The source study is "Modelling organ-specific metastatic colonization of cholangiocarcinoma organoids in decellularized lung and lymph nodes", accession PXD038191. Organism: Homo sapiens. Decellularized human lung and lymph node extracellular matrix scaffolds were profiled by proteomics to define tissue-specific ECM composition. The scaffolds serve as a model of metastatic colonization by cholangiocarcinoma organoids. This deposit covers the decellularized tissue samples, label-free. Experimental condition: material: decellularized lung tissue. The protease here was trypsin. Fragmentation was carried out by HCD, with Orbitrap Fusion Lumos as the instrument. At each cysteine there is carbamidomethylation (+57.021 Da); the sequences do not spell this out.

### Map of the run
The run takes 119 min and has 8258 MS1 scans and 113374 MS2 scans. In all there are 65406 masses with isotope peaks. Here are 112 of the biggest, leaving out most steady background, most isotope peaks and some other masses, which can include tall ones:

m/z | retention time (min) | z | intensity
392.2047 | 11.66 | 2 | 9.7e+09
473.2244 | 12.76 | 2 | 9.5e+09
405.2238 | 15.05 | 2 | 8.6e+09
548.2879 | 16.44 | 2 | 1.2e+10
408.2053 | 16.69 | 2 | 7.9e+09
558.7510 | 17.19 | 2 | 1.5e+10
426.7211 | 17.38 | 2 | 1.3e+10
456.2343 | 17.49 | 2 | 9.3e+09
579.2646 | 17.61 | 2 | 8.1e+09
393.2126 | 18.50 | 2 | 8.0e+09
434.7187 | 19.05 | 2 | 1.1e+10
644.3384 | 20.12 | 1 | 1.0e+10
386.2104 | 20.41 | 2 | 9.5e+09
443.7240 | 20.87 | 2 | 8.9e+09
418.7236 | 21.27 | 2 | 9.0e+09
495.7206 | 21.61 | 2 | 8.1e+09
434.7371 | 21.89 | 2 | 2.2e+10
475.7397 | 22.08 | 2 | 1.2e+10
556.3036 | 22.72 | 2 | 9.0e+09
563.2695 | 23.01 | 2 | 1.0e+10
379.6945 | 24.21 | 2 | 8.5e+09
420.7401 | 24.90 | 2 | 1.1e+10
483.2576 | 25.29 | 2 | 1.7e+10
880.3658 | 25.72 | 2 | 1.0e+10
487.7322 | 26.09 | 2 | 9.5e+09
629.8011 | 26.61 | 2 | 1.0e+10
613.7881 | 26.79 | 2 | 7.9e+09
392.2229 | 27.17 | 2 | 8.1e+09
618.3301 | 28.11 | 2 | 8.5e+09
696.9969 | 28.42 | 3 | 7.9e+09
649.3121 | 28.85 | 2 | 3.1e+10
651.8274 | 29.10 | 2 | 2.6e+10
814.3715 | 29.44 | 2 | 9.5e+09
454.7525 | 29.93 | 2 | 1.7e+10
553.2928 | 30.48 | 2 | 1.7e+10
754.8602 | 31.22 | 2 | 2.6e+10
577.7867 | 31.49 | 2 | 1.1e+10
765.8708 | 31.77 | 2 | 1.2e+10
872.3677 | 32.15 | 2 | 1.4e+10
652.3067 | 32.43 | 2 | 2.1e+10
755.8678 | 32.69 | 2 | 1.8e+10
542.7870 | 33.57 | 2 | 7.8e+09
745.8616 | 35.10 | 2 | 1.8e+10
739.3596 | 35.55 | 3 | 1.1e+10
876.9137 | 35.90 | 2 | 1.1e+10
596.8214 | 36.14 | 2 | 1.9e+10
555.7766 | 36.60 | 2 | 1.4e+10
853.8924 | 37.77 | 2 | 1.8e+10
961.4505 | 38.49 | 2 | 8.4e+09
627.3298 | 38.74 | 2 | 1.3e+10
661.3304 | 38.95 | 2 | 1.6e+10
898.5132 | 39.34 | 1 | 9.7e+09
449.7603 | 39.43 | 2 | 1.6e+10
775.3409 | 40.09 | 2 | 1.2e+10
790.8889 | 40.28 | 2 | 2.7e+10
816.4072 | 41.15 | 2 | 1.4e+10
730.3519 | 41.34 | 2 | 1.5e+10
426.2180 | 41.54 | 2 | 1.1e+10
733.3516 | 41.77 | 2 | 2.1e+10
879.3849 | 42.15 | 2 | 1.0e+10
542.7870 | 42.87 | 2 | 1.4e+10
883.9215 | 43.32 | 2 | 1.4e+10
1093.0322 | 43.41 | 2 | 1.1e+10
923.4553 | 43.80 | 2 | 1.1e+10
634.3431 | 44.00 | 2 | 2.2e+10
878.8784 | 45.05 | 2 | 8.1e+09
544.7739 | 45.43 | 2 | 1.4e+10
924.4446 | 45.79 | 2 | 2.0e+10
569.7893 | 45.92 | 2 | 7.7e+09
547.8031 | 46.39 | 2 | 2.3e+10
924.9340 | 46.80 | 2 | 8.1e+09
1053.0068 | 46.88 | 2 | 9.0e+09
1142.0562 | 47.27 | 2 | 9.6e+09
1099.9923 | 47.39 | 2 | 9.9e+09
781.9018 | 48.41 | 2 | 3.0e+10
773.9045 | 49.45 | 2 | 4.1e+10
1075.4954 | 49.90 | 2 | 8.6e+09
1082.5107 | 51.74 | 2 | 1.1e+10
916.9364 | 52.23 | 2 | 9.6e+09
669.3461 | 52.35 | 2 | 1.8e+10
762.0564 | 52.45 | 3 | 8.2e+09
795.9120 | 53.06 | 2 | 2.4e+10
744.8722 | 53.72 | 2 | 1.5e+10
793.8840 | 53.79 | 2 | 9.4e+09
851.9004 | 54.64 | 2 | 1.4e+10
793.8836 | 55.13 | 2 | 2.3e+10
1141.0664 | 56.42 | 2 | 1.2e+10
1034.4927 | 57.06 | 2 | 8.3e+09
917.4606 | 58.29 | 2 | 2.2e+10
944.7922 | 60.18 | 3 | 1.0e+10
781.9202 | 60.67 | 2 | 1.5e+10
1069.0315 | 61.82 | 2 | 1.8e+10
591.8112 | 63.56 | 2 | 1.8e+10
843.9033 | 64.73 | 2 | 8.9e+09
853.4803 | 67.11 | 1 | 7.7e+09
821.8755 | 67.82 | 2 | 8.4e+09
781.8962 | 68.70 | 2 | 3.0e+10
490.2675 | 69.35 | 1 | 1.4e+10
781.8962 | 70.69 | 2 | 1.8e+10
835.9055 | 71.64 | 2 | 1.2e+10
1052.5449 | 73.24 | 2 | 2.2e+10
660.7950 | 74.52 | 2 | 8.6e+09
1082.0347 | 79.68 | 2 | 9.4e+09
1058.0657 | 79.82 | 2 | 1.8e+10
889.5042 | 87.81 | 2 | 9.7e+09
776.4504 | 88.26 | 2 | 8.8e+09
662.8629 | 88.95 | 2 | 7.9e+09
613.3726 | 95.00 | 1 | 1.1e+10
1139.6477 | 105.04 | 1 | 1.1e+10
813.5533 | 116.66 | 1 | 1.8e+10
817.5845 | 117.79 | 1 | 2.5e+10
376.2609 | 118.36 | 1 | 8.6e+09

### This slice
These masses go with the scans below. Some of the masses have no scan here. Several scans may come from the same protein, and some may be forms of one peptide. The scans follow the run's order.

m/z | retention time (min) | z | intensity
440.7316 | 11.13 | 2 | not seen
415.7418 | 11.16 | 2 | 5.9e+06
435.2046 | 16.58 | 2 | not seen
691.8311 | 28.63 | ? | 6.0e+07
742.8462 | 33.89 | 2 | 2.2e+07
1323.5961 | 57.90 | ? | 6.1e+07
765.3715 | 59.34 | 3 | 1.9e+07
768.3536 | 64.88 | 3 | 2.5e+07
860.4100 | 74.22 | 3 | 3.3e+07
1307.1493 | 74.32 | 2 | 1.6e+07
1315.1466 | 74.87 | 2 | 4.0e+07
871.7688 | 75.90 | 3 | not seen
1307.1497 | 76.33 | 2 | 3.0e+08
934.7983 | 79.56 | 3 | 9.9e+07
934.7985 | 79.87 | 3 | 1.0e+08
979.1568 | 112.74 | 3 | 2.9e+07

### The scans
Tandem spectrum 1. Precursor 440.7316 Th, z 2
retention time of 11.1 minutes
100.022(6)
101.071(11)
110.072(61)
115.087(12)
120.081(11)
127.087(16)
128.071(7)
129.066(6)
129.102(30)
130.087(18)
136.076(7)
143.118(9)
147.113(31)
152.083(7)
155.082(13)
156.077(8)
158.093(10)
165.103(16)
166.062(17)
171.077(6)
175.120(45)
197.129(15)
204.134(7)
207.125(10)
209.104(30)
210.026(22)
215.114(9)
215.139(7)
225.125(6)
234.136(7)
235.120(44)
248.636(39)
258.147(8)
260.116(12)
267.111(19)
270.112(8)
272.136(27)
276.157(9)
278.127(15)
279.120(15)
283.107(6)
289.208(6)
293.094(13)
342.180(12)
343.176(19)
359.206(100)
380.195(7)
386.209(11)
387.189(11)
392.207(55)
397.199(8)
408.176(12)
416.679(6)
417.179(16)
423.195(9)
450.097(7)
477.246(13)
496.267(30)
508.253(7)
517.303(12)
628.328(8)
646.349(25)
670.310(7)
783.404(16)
Match: PHEIQEK
Reliability: 99%
Source protein: ADP-ribosylation factor 6 (ARF6, P62330)
Assigned peaks:
147.113,y1
276.157,y2
517.303,y4
646.349,y5
783.404,y6
392.207,y6++
235.120,b2
477.246,b4
129.102,y1-H2O
130.087,y1-NH3
258.147,y2-H2O
386.209,y3-H2O
387.189,y3-NH3
628.328,y5-H2O
207.125,a2
380.195,int HEI
508.253,int HEIQ
101.071,immonium Q
110.072,immonium H

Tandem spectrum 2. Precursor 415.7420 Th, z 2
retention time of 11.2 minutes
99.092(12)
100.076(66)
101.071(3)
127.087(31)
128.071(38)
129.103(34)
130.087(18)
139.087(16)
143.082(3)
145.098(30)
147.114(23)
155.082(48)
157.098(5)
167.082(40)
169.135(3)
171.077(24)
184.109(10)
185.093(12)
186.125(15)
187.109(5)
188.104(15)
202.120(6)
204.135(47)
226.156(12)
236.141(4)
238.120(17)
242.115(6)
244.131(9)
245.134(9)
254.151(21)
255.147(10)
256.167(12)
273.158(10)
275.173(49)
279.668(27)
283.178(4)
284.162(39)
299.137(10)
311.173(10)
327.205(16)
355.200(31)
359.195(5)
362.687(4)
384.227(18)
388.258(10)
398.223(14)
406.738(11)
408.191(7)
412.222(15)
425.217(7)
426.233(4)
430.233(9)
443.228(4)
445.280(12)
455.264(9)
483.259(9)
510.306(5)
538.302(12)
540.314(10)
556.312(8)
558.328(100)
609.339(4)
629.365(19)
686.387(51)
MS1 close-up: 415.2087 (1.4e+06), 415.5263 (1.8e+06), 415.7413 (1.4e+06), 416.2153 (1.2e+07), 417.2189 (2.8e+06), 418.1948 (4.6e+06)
Match: KGSSGIPGK
Reliability: 90%
Source protein: Collagen alpha-1(XVI) chain (COL16A1, Q07092)
Assigned peaks:
147.114,y1
204.135,y2
558.328,y6
279.668,y6++
186.125,b2
273.158,b3
129.103,y1-H2O
130.087,y1-NH3
187.109,y2-NH3
283.178,y3-H2O
284.162,y3-NH3
540.314,y6-H2O
255.147,b3-H2O
609.339,b7-H2O
406.738,precursor-H2O++
355.200,int SGIP

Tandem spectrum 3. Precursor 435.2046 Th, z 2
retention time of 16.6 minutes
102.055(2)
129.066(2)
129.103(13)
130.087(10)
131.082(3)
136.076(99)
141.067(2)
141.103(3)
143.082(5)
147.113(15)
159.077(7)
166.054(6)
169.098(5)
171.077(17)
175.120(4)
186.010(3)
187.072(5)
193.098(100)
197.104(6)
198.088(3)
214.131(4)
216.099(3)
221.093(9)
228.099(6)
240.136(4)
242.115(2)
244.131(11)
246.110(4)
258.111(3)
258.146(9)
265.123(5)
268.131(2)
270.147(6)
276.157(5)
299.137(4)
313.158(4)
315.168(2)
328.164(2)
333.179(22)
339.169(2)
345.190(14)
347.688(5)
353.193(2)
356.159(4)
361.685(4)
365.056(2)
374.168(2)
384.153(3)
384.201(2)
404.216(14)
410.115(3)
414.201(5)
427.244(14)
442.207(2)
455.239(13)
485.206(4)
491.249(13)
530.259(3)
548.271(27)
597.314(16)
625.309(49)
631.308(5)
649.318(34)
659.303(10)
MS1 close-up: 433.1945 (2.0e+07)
Match: GYTGSAGEK
Reliability: 99%
Source protein: Collagen alpha-1(XVI) chain (COL16A1, Q07092)
Assigned peaks:
147.113,y1
276.157,y2
333.179,y3
404.216,y4
491.249,y5
548.271,y6
649.318,y7
221.093,b2
129.103,y1-H2O
130.087,y1-NH3
258.146,y2-H2O
315.168,y3-H2O
530.259,y6-H2O
631.308,y7-H2O
193.098,a2
129.066,int AG
131.082,int TG-CO
141.067,int TG-H2O
159.077,int TG
187.072,int GE
198.088,int GSA-H2O
216.099,int GSA
228.099,int TGS-H2O
246.110,int TGS
258.111,int AGE
102.055,immonium E
136.076,immonium Y

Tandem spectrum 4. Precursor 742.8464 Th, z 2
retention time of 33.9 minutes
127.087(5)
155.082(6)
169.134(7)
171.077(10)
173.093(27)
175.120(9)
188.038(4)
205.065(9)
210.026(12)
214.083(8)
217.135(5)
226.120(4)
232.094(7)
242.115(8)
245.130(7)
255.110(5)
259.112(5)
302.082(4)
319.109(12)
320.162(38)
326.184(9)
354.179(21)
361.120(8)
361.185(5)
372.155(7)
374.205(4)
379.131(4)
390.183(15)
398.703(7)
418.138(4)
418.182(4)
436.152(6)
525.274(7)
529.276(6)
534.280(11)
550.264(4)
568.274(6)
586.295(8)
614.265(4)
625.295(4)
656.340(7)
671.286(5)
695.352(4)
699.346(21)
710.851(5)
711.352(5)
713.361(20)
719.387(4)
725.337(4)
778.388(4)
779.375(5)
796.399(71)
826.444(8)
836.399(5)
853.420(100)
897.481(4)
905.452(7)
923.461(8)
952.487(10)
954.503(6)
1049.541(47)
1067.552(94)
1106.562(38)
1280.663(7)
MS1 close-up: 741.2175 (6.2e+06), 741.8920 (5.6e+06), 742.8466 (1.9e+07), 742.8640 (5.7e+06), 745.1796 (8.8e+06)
Match: SGSM(+15.99)GPVGPP(+15.99)GPAGER
Reliability: 75%
Next best: anything else (25%)
Source protein: Collagen alpha-1(XVI) chain (COL16A1, Q07092), if the peptide is right
Assigned peaks:
175.120,y1
361.185,y3
529.276,y5
586.295,y6
699.346,y7
796.399,y8
398.703,y8++
853.420,y9
952.487,y10
1049.541,y11
525.274,y11++
1106.562,y12
232.094,b3
379.131,b4
436.152,b5
778.388,y8-H2O
779.375,y8-NH3
836.399,y9-NH3
214.083,b3-H2O
361.120,b4-H2O
372.155,b5-CH4SO
418.138,b5-H2O
568.274,b7-CH4SO
614.265,b7-H2O
625.295,b8-CH4SO
671.286,b8-H2O
710.851,precursor-CH4SO++
127.087,int GP-CO
155.082,int GP
171.077,int P(+15.99)G
205.065,int M(+15.99)G
226.120,int GPA
711.352,precursor-CH4SO++ isotope

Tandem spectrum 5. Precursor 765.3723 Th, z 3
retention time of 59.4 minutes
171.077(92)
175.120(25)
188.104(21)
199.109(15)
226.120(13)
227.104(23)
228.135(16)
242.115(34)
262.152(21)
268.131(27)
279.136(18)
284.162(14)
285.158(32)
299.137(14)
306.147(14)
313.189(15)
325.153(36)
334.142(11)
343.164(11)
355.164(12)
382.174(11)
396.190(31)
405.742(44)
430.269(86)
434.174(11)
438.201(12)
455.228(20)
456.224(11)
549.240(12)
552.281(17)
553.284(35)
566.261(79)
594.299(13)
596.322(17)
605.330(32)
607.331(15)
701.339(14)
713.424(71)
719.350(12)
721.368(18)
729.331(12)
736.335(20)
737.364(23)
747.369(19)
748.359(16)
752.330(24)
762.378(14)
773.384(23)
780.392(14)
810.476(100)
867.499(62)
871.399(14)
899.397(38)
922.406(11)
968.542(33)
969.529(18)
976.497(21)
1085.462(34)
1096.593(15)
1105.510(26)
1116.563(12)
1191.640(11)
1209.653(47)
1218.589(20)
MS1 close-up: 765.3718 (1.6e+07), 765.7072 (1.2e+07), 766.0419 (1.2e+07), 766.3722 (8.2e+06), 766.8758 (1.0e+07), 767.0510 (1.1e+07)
Match: GEP(+15.99)GPP(+15.99)GQP(+15.99)GYP(+15.99)GATGPP(+15.99)GLP(+15.99)GIK
Reliability: 35%
Next best: anything else (65%)
Source protein: Collagen alpha-1(XVI) chain (COL16A1, Q07092), if the peptide is right
Assigned peaks:
430.269,y4
713.424,y7
810.476,y8
405.742,y8++
867.499,y9
968.542,y10
1209.653,y13
605.330,y13++
752.330,b8
922.406,b10
1085.462,b11
1191.640,y13-H2O
596.322,y13-H2O++
549.240,b6-H2O
242.115,int P(+15.99)GA
268.131,int P(+15.99)GP
284.162,int P(+15.99)GL
299.137,int P(+15.99)GQ
325.153,int GPP(+15.99)G
334.142,int P(+15.99)GY
343.164,int P(+15.99)GAT
396.190,int PP(+15.99)GQ
438.201,int P(+15.99)GPP(+15.99)G
566.261,int P(+15.99)GPP(+15.99)GQ

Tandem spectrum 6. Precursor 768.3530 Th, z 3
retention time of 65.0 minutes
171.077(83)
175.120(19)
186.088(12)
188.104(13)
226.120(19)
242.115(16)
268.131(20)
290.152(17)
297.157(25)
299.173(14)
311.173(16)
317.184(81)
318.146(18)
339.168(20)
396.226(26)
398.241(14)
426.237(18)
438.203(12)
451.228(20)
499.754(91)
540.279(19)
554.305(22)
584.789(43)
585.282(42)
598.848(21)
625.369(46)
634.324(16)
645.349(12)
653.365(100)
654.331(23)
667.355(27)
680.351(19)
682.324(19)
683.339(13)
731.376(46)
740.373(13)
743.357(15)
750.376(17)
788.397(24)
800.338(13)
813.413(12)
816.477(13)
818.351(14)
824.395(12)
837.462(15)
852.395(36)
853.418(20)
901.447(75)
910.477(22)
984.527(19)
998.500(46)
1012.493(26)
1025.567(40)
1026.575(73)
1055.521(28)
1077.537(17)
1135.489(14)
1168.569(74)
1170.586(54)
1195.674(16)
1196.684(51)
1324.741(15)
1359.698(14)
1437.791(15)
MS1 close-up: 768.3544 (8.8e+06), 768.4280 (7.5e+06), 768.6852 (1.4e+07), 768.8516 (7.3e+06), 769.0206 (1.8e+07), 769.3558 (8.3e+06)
Match: GDQGFQGQP(+15.99)GFP(+15.99)GPP(+15.99)GPP(+15.99)GFP(+15.99)GK
Reliability: 40%
Next best: anything else (60%)
Source protein: Collagen alpha-1(XVI) chain (COL16A1, Q07092), if the peptide is right
Assigned peaks:
317.184,y3
634.324,y6
731.376,y7
788.397,y8
901.447,y9
451.228,y9++
998.500,y10
499.754,y10++
1055.521,y11
1168.569,y12
584.789,y12++
743.357,y15++
818.351,b8
1135.489,b11
299.173,y3-H2O
800.338,b8-H2O
268.131,int P(+15.99)GP
318.146,int P(+15.99)GF
438.203,int P(+15.99)GPP(+15.99)G

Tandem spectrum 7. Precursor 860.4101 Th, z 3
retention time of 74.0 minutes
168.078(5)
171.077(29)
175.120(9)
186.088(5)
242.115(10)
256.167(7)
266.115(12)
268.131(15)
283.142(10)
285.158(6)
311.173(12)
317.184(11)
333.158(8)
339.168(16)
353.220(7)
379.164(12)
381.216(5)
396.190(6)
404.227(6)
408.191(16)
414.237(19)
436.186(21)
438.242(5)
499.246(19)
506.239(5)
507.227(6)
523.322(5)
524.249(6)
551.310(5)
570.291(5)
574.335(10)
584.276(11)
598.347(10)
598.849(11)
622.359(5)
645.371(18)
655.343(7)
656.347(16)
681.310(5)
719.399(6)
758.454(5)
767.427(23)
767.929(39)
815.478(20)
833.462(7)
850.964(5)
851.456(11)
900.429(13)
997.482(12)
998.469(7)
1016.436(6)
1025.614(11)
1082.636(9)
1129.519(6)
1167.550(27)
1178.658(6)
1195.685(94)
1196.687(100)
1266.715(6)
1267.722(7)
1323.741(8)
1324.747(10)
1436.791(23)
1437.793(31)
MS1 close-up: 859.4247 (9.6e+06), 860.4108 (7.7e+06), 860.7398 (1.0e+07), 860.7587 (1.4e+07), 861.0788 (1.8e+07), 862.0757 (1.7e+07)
Match: MGATGPMGQQGIP(+15.99)GIP(+15.99)GPP(+15.99)GPMGQP(+15.99)GK
Reliability: 30%
Next best: MGATGPMGQQGIP(+15.99)GIP(+15.99)GPPGPM(+15.99)GQP(+15.99)GK (5%); anything else (65%)
Same sequence; the site is what is uncertain.
Source protein: Collagen alpha-1(XVI) chain (COL16A1, Q07092), if the peptide is right
Assigned peaks for the first candidate:
317.184,y3
900.429,y9
997.482,y10
499.246,y10++
1167.550,y12
584.276,y12++
1016.436,b11
1129.519,b12

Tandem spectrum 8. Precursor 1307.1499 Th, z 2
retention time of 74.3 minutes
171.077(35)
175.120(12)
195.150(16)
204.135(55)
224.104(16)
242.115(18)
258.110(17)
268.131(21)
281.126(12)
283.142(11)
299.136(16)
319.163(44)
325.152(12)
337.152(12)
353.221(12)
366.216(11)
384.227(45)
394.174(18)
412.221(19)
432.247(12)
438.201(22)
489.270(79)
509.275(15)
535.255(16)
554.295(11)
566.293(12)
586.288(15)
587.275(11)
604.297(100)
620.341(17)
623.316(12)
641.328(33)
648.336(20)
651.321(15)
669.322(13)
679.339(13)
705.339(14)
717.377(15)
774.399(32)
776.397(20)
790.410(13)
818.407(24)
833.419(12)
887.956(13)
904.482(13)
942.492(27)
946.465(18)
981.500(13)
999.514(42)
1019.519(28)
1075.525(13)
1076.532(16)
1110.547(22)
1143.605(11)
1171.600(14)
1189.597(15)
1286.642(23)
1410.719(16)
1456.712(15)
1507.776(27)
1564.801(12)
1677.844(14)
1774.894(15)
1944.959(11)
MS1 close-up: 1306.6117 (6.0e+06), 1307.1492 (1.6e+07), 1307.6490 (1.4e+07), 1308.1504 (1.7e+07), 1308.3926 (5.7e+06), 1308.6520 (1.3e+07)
Match: GPSGLP(+15.99)GSP(+15.99)GPP(+15.99)GPP(+15.99)GIQGPAGLDGLDGK
Reliability: 70%
Next best: anything else (30%)
Source protein: Collagen alpha-1(XVI) chain (COL16A1, Q07092), if the peptide is right
Assigned peaks:
204.135,y2
319.163,y3
432.247,y4
489.270,y5
604.297,y6
717.377,y7
774.399,y8
942.492,y10
999.514,y11
1410.719,y15
1507.776,y16
1564.801,y17
1677.844,y18
1774.894,y19
887.956,y19++
1944.959,y21
242.115,b3
299.136,b4
412.221,b5
669.322,b8
586.288,y6-H2O
587.275,y6-NH3
981.500,y11-H2O
1110.547,y12-NH3
224.104,b3-H2O
281.126,b4-H2O
651.321,b8-H2O
384.227,a5
641.328,a8
171.077,int P(+15.99)G
258.110,int P(+15.99)GS
268.131,int P(+15.99)GP
283.142,int QGP
325.152,int GPP(+15.99)G
438.201,int P(+15.99)GPP(+15.99)G
509.275,int PP(+15.99)GIQ
535.255,int P(+15.99)GPP(+15.99)GP
566.293,int PP(+15.99)GIQG

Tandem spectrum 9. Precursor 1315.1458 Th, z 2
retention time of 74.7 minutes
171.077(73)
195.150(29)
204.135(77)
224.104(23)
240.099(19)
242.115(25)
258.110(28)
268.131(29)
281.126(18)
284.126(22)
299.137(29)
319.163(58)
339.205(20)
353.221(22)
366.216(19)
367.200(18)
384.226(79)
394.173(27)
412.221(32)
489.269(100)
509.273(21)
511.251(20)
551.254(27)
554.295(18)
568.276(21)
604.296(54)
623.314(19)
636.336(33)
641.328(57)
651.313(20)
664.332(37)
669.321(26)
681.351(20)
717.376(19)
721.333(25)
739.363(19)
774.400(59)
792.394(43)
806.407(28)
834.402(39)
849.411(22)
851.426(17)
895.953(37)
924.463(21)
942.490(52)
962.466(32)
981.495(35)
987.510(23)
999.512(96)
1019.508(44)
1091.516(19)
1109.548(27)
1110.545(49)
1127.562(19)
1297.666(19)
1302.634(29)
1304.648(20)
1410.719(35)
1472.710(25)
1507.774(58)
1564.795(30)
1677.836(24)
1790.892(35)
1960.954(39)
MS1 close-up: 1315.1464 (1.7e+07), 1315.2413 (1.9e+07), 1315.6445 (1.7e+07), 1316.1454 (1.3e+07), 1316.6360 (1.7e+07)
Match: GPSGLP(+15.99)GSP(+15.99)GP(+15.99)P(+15.99)GPP(+15.99)GIQGPAGLDGLDGK
Reliability: 75%
Next best: anything else (25%)
Source protein: Collagen alpha-1(XVI) chain (COL16A1, Q07092), if the peptide is right
Assigned peaks:
204.135,y2
319.163,y3
489.269,y5
604.296,y6
717.376,y7
774.400,y8
942.490,y10
999.512,y11
1127.562,y12
1297.666,y14
1410.719,y15
1507.774,y16
1564.795,y17
1677.836,y18
1790.892,y19
895.953,y19++
924.463,y20++
1960.954,y21
1109.548,y24++
242.115,b3
299.137,b4
412.221,b5
669.321,b8
981.495,y11-H2O
1110.545,y12-NH3
224.104,b3-H2O
281.126,b4-H2O
651.313,b8-H2O
384.226,a5
641.328,a8
171.077,int P(+15.99)G
240.099,int P(+15.99)GS-H2O
258.110,int P(+15.99)GS
268.131,int P(+15.99)GP
284.126,int P(+15.99)GP(+15.99)
339.205,int PAGL
509.273,int PP(+15.99)GIQ
511.251,int PAGLDG

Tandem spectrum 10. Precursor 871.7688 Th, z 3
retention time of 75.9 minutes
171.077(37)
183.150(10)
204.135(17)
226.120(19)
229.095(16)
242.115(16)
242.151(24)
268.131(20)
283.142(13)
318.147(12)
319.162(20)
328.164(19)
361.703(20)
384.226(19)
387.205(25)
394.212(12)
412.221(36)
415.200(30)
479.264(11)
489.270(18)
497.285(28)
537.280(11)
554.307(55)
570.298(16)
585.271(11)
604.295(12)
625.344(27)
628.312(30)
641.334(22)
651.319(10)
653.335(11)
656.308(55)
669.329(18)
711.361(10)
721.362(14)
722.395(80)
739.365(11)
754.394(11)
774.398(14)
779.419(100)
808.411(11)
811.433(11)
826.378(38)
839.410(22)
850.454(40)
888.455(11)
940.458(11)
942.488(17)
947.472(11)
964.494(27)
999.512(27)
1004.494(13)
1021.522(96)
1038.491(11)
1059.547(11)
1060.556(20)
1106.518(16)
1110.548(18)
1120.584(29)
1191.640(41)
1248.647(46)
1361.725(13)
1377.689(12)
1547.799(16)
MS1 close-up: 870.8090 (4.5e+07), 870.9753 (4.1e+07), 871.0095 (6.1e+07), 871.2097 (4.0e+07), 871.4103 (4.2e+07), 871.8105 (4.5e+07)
Match: GPSGLP(+15.99)GSP(+15.99)GPP(+15.99)GPP(+15.99)GIQGPAGLDGLDGK
Reliability: 30%
Next best: anything else (70%)
Source protein: Collagen alpha-1(XVI) chain (COL16A1, Q07092), if the peptide is right
Assigned peaks:
204.135,y2
319.162,y3
489.270,y5
604.295,y6
774.398,y8
942.488,y10
999.512,y11
754.394,y16++
242.115,b3
412.221,b5
669.329,b8
1106.518,b13
1110.548,y12-NH3
1547.799,y17-NH3
394.212,b5-H2O
651.319,b8-H2O
384.226,a5

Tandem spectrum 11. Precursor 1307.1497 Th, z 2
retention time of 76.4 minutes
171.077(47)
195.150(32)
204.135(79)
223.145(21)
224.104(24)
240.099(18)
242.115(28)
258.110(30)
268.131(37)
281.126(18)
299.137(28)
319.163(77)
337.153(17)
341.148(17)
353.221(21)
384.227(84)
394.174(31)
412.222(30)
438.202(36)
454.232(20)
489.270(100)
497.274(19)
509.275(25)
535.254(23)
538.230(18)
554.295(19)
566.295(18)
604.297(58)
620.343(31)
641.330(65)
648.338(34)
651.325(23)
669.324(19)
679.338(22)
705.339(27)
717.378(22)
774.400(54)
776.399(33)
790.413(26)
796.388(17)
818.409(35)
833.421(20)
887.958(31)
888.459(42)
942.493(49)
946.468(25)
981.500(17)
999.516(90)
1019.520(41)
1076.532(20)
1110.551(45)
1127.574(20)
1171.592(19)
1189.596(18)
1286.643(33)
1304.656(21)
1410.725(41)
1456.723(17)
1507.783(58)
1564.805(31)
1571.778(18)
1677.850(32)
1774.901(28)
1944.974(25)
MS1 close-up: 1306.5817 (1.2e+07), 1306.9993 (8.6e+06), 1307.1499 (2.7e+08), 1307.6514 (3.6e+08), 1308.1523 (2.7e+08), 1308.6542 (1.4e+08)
Match: GPSGLP(+15.99)GSP(+15.99)GPP(+15.99)GPP(+15.99)GIQGPAGLDGLDGK
Reliability: 70%
Next best: anything else (30%)
Source protein: Collagen alpha-1(XVI) chain (COL16A1, Q07092), if the peptide is right
Assigned peaks:
204.135,y2
319.163,y3
489.270,y5
604.297,y6
717.378,y7
774.400,y8
942.493,y10
999.516,y11
1127.574,y12
1410.725,y15
1507.783,y16
1564.805,y17
1677.850,y18
1774.901,y19
887.958,y19++
1944.974,y21
242.115,b3
299.137,b4
412.222,b5
669.324,b8
981.500,y11-H2O
1110.551,y12-NH3
224.104,b3-H2O
281.126,b4-H2O
384.227,a5
641.330,a8
171.077,int P(+15.99)G
240.099,int P(+15.99)GS-H2O
258.110,int P(+15.99)GS
268.131,int P(+15.99)GP
438.202,int P(+15.99)GPP(+15.99)G
454.232,int PAGLD
509.275,int PP(+15.99)GIQ
535.254,int P(+15.99)GPP(+15.99)GP
566.295,int PP(+15.99)GIQG
888.459,y19++ isotope

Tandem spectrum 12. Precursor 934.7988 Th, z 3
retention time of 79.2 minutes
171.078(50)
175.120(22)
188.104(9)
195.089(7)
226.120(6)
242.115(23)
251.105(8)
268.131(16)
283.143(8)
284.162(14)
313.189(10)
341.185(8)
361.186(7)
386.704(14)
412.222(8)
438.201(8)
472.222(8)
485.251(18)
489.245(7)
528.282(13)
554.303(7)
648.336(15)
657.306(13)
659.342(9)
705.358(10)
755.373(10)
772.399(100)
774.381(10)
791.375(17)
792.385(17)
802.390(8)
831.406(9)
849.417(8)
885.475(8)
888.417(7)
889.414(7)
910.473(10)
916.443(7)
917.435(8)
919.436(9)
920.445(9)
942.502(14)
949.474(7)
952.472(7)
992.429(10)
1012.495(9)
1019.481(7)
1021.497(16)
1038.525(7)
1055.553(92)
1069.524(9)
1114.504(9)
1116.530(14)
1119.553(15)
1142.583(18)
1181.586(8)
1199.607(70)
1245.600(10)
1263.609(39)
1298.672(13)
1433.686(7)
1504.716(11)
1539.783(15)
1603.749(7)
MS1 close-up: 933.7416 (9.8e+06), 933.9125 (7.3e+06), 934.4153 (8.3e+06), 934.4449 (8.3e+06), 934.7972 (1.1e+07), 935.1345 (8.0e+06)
Match: GSP(+15.99)GPP(+15.99)GPIGPP(+15.99)GFP(+15.99)GAVGSP(+15.99)GLP(+15.99)GLQGER
Reliability: 45%
Next best: GSPGP(+15.99)P(+15.99)GPIGPP(+15.99)GFP(+15.99)GAVGSP(+15.99)GLP(+15.99)GLQGER (10%); GSPGPP(+15.99)GP(+15.99)IGPP(+15.99)GFP(+15.99)GAVGSP(+15.99)GLP(+15.99)GLQGER (10%); anything else (35%)
Same sequence; the site is what is uncertain.
Source protein: Collagen alpha-1(XVI) chain (COL16A1, Q07092), if the peptide is right
Assigned peaks for the first candidate:
175.120,y1
361.186,y3
489.245,y4
659.342,y6
772.399,y7
386.704,y7++
885.475,y8
942.502,y9
1055.553,y10
528.282,y10++
1142.583,y11
1199.607,y12
1298.672,y13
1539.783,y16
792.385,b9
849.417,b10
1116.530,b13
1263.609,b14
1433.686,b16
1504.716,b17
472.222,y4-NH3
755.373,y7-NH3
1038.525,y10-NH3
1181.586,y12-H2O
705.358,y15-NH3++
920.445,y19-NH3++
774.381,b9-H2O
831.406,b10-H2O
1245.600,b14-H2O
171.078,int P(+15.99)G
242.115,int P(+15.99)GA
268.131,int P(+15.99)GP
284.162,int P(+15.99)GL
341.185,int P(+15.99)GAV
412.222,int P(+15.99)GLQ
438.201,int P(+15.99)GPP(+15.99)G

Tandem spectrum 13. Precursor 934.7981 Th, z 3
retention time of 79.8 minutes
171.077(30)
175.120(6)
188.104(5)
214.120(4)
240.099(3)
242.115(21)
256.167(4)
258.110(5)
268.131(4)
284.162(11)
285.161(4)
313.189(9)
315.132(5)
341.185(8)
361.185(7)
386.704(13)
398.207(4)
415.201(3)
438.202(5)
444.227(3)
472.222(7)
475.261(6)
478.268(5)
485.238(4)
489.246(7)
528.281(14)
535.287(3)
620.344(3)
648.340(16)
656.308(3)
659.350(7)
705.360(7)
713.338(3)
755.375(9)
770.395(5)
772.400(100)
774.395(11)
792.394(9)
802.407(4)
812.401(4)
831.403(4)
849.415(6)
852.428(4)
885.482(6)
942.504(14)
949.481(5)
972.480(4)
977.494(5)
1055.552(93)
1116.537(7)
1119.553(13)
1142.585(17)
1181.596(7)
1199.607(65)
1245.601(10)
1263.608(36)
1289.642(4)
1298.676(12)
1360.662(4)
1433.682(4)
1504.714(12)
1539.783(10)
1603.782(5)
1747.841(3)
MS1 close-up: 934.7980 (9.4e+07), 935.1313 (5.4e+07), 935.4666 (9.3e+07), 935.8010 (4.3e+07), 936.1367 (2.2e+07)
Match: GSP(+15.99)GPP(+15.99)GPIGPP(+15.99)GFP(+15.99)GAVGSP(+15.99)GLP(+15.99)GLQGER
Reliability: 60%
Next best: anything else (40%)
Source protein: Collagen alpha-1(XVI) chain (COL16A1, Q07092), if the peptide is right
Assigned peaks:
175.120,y1
361.185,y3
489.246,y4
659.350,y6
772.400,y7
386.704,y7++
885.482,y8
942.504,y9
1055.552,y10
528.281,y10++
1142.585,y11
1199.607,y12
1298.676,y13
1539.783,y16
770.395,y16++
977.494,y20++
258.110,b3
315.132,b4
792.394,b9
849.415,b10
1116.537,b13
1263.608,b14
1433.682,b16
1504.714,b17
1603.782,b18
1747.841,b20
472.222,y4-NH3
755.375,y7-NH3
1181.596,y12-H2O
705.360,y15-NH3++
240.099,b3-H2O
831.403,b10-H2O
1245.601,b14-H2O
171.077,int P(+15.99)G
242.115,int P(+15.99)GA
268.131,int P(+15.99)GP
284.162,int P(+15.99)GL
341.185,int P(+15.99)GAV
398.207,int P(+15.99)GAVG
415.201,int PP(+15.99)GF
438.202,int P(+15.99)GPP(+15.99)G
478.268,int PP(+15.99)GPI
485.238,int P(+15.99)GAVGS
535.287,int PP(+15.99)GPIG

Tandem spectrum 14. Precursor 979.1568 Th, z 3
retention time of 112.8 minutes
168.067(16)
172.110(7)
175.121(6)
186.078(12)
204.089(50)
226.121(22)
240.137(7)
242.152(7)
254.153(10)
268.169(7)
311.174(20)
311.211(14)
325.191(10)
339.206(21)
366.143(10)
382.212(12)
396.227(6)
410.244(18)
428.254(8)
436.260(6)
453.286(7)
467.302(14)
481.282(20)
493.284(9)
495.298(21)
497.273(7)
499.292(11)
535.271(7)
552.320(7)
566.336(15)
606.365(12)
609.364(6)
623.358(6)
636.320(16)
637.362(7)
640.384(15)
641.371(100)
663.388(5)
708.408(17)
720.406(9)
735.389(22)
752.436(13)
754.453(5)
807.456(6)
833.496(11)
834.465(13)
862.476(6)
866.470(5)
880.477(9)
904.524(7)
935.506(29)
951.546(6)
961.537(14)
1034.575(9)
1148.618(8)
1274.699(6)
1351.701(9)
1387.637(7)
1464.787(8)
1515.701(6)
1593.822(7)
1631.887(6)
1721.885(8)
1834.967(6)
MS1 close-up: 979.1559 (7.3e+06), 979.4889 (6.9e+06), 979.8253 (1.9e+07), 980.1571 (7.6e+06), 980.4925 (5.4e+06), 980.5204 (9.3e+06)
Match: unknown

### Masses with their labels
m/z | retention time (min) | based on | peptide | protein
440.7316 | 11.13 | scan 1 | PHEIQEK | ARF6
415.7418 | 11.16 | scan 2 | KGSSGIPGK | COL16A1
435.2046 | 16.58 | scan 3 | GYTGSAGEK | COL16A1
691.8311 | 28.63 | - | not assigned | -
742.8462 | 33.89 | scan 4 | SGSM(+15.99)GPVGPP(+15.99)GPAGER (uncertain) | COL16A1, if the peptide is right
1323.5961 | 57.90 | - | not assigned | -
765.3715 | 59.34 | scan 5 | GEP(+15.99)GPP(+15.99)GQP(+15.99)GYP(+15.99)GATGPP(+15.99)GLP(+15.99)GIK (only a guess) | COL16A1, if the peptide is right
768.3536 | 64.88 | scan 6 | GDQGFQGQP(+15.99)GFP(+15.99)GPP(+15.99)GPP(+15.99)GFP(+15.99)GK (only a guess) | COL16A1, if the peptide is right
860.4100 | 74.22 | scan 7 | MGATGPMGQQGIP(+15.99)GIP(+15.99)GPP(+15.99)GPMGQP(+15.99)GK (only a guess) | COL16A1, if the peptide is right
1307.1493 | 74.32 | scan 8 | GPSGLP(+15.99)GSP(+15.99)GPP(+15.99)GPP(+15.99)GIQGPAGLDGLDGK (uncertain) | COL16A1, if the peptide is right
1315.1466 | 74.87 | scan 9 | GPSGLP(+15.99)GSP(+15.99)GP(+15.99)P(+15.99)GPP(+15.99)GIQGPAGLDGLDGK (uncertain) | COL16A1, if the peptide is right
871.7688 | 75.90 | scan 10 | GPSGLP(+15.99)GSP(+15.99)GPP(+15.99)GPP(+15.99)GIQGPAGLDGLDGK (only a guess) | COL16A1, if the peptide is right
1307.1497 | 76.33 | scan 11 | GPSGLP(+15.99)GSP(+15.99)GPP(+15.99)GPP(+15.99)GIQGPAGLDGLDGK (uncertain) | COL16A1, if the peptide is right
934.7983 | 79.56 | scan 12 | GSP(+15.99)GPP(+15.99)GPIGPP(+15.99)GFP(+15.99)GAVGSP(+15.99)GLP(+15.99)GLQGER (only a guess) | COL16A1, if the peptide is right
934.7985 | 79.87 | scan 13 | GSP(+15.99)GPP(+15.99)GPIGPP(+15.99)GFP(+15.99)GAVGSP(+15.99)GLP(+15.99)GLQGER (uncertain) | COL16A1, if the peptide is right
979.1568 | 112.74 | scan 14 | not assigned | -

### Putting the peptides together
- Scans 2 and 3: 2 peptides of Collagen alpha-1(XVI) chain (COL16A1, Q07092). These scans cover residues 479-487 and 1108-1116 of its 1604 residues. Scans 4, 5, 6, 7, 8, 9, 10, 11, 12 and 13 may belong here too.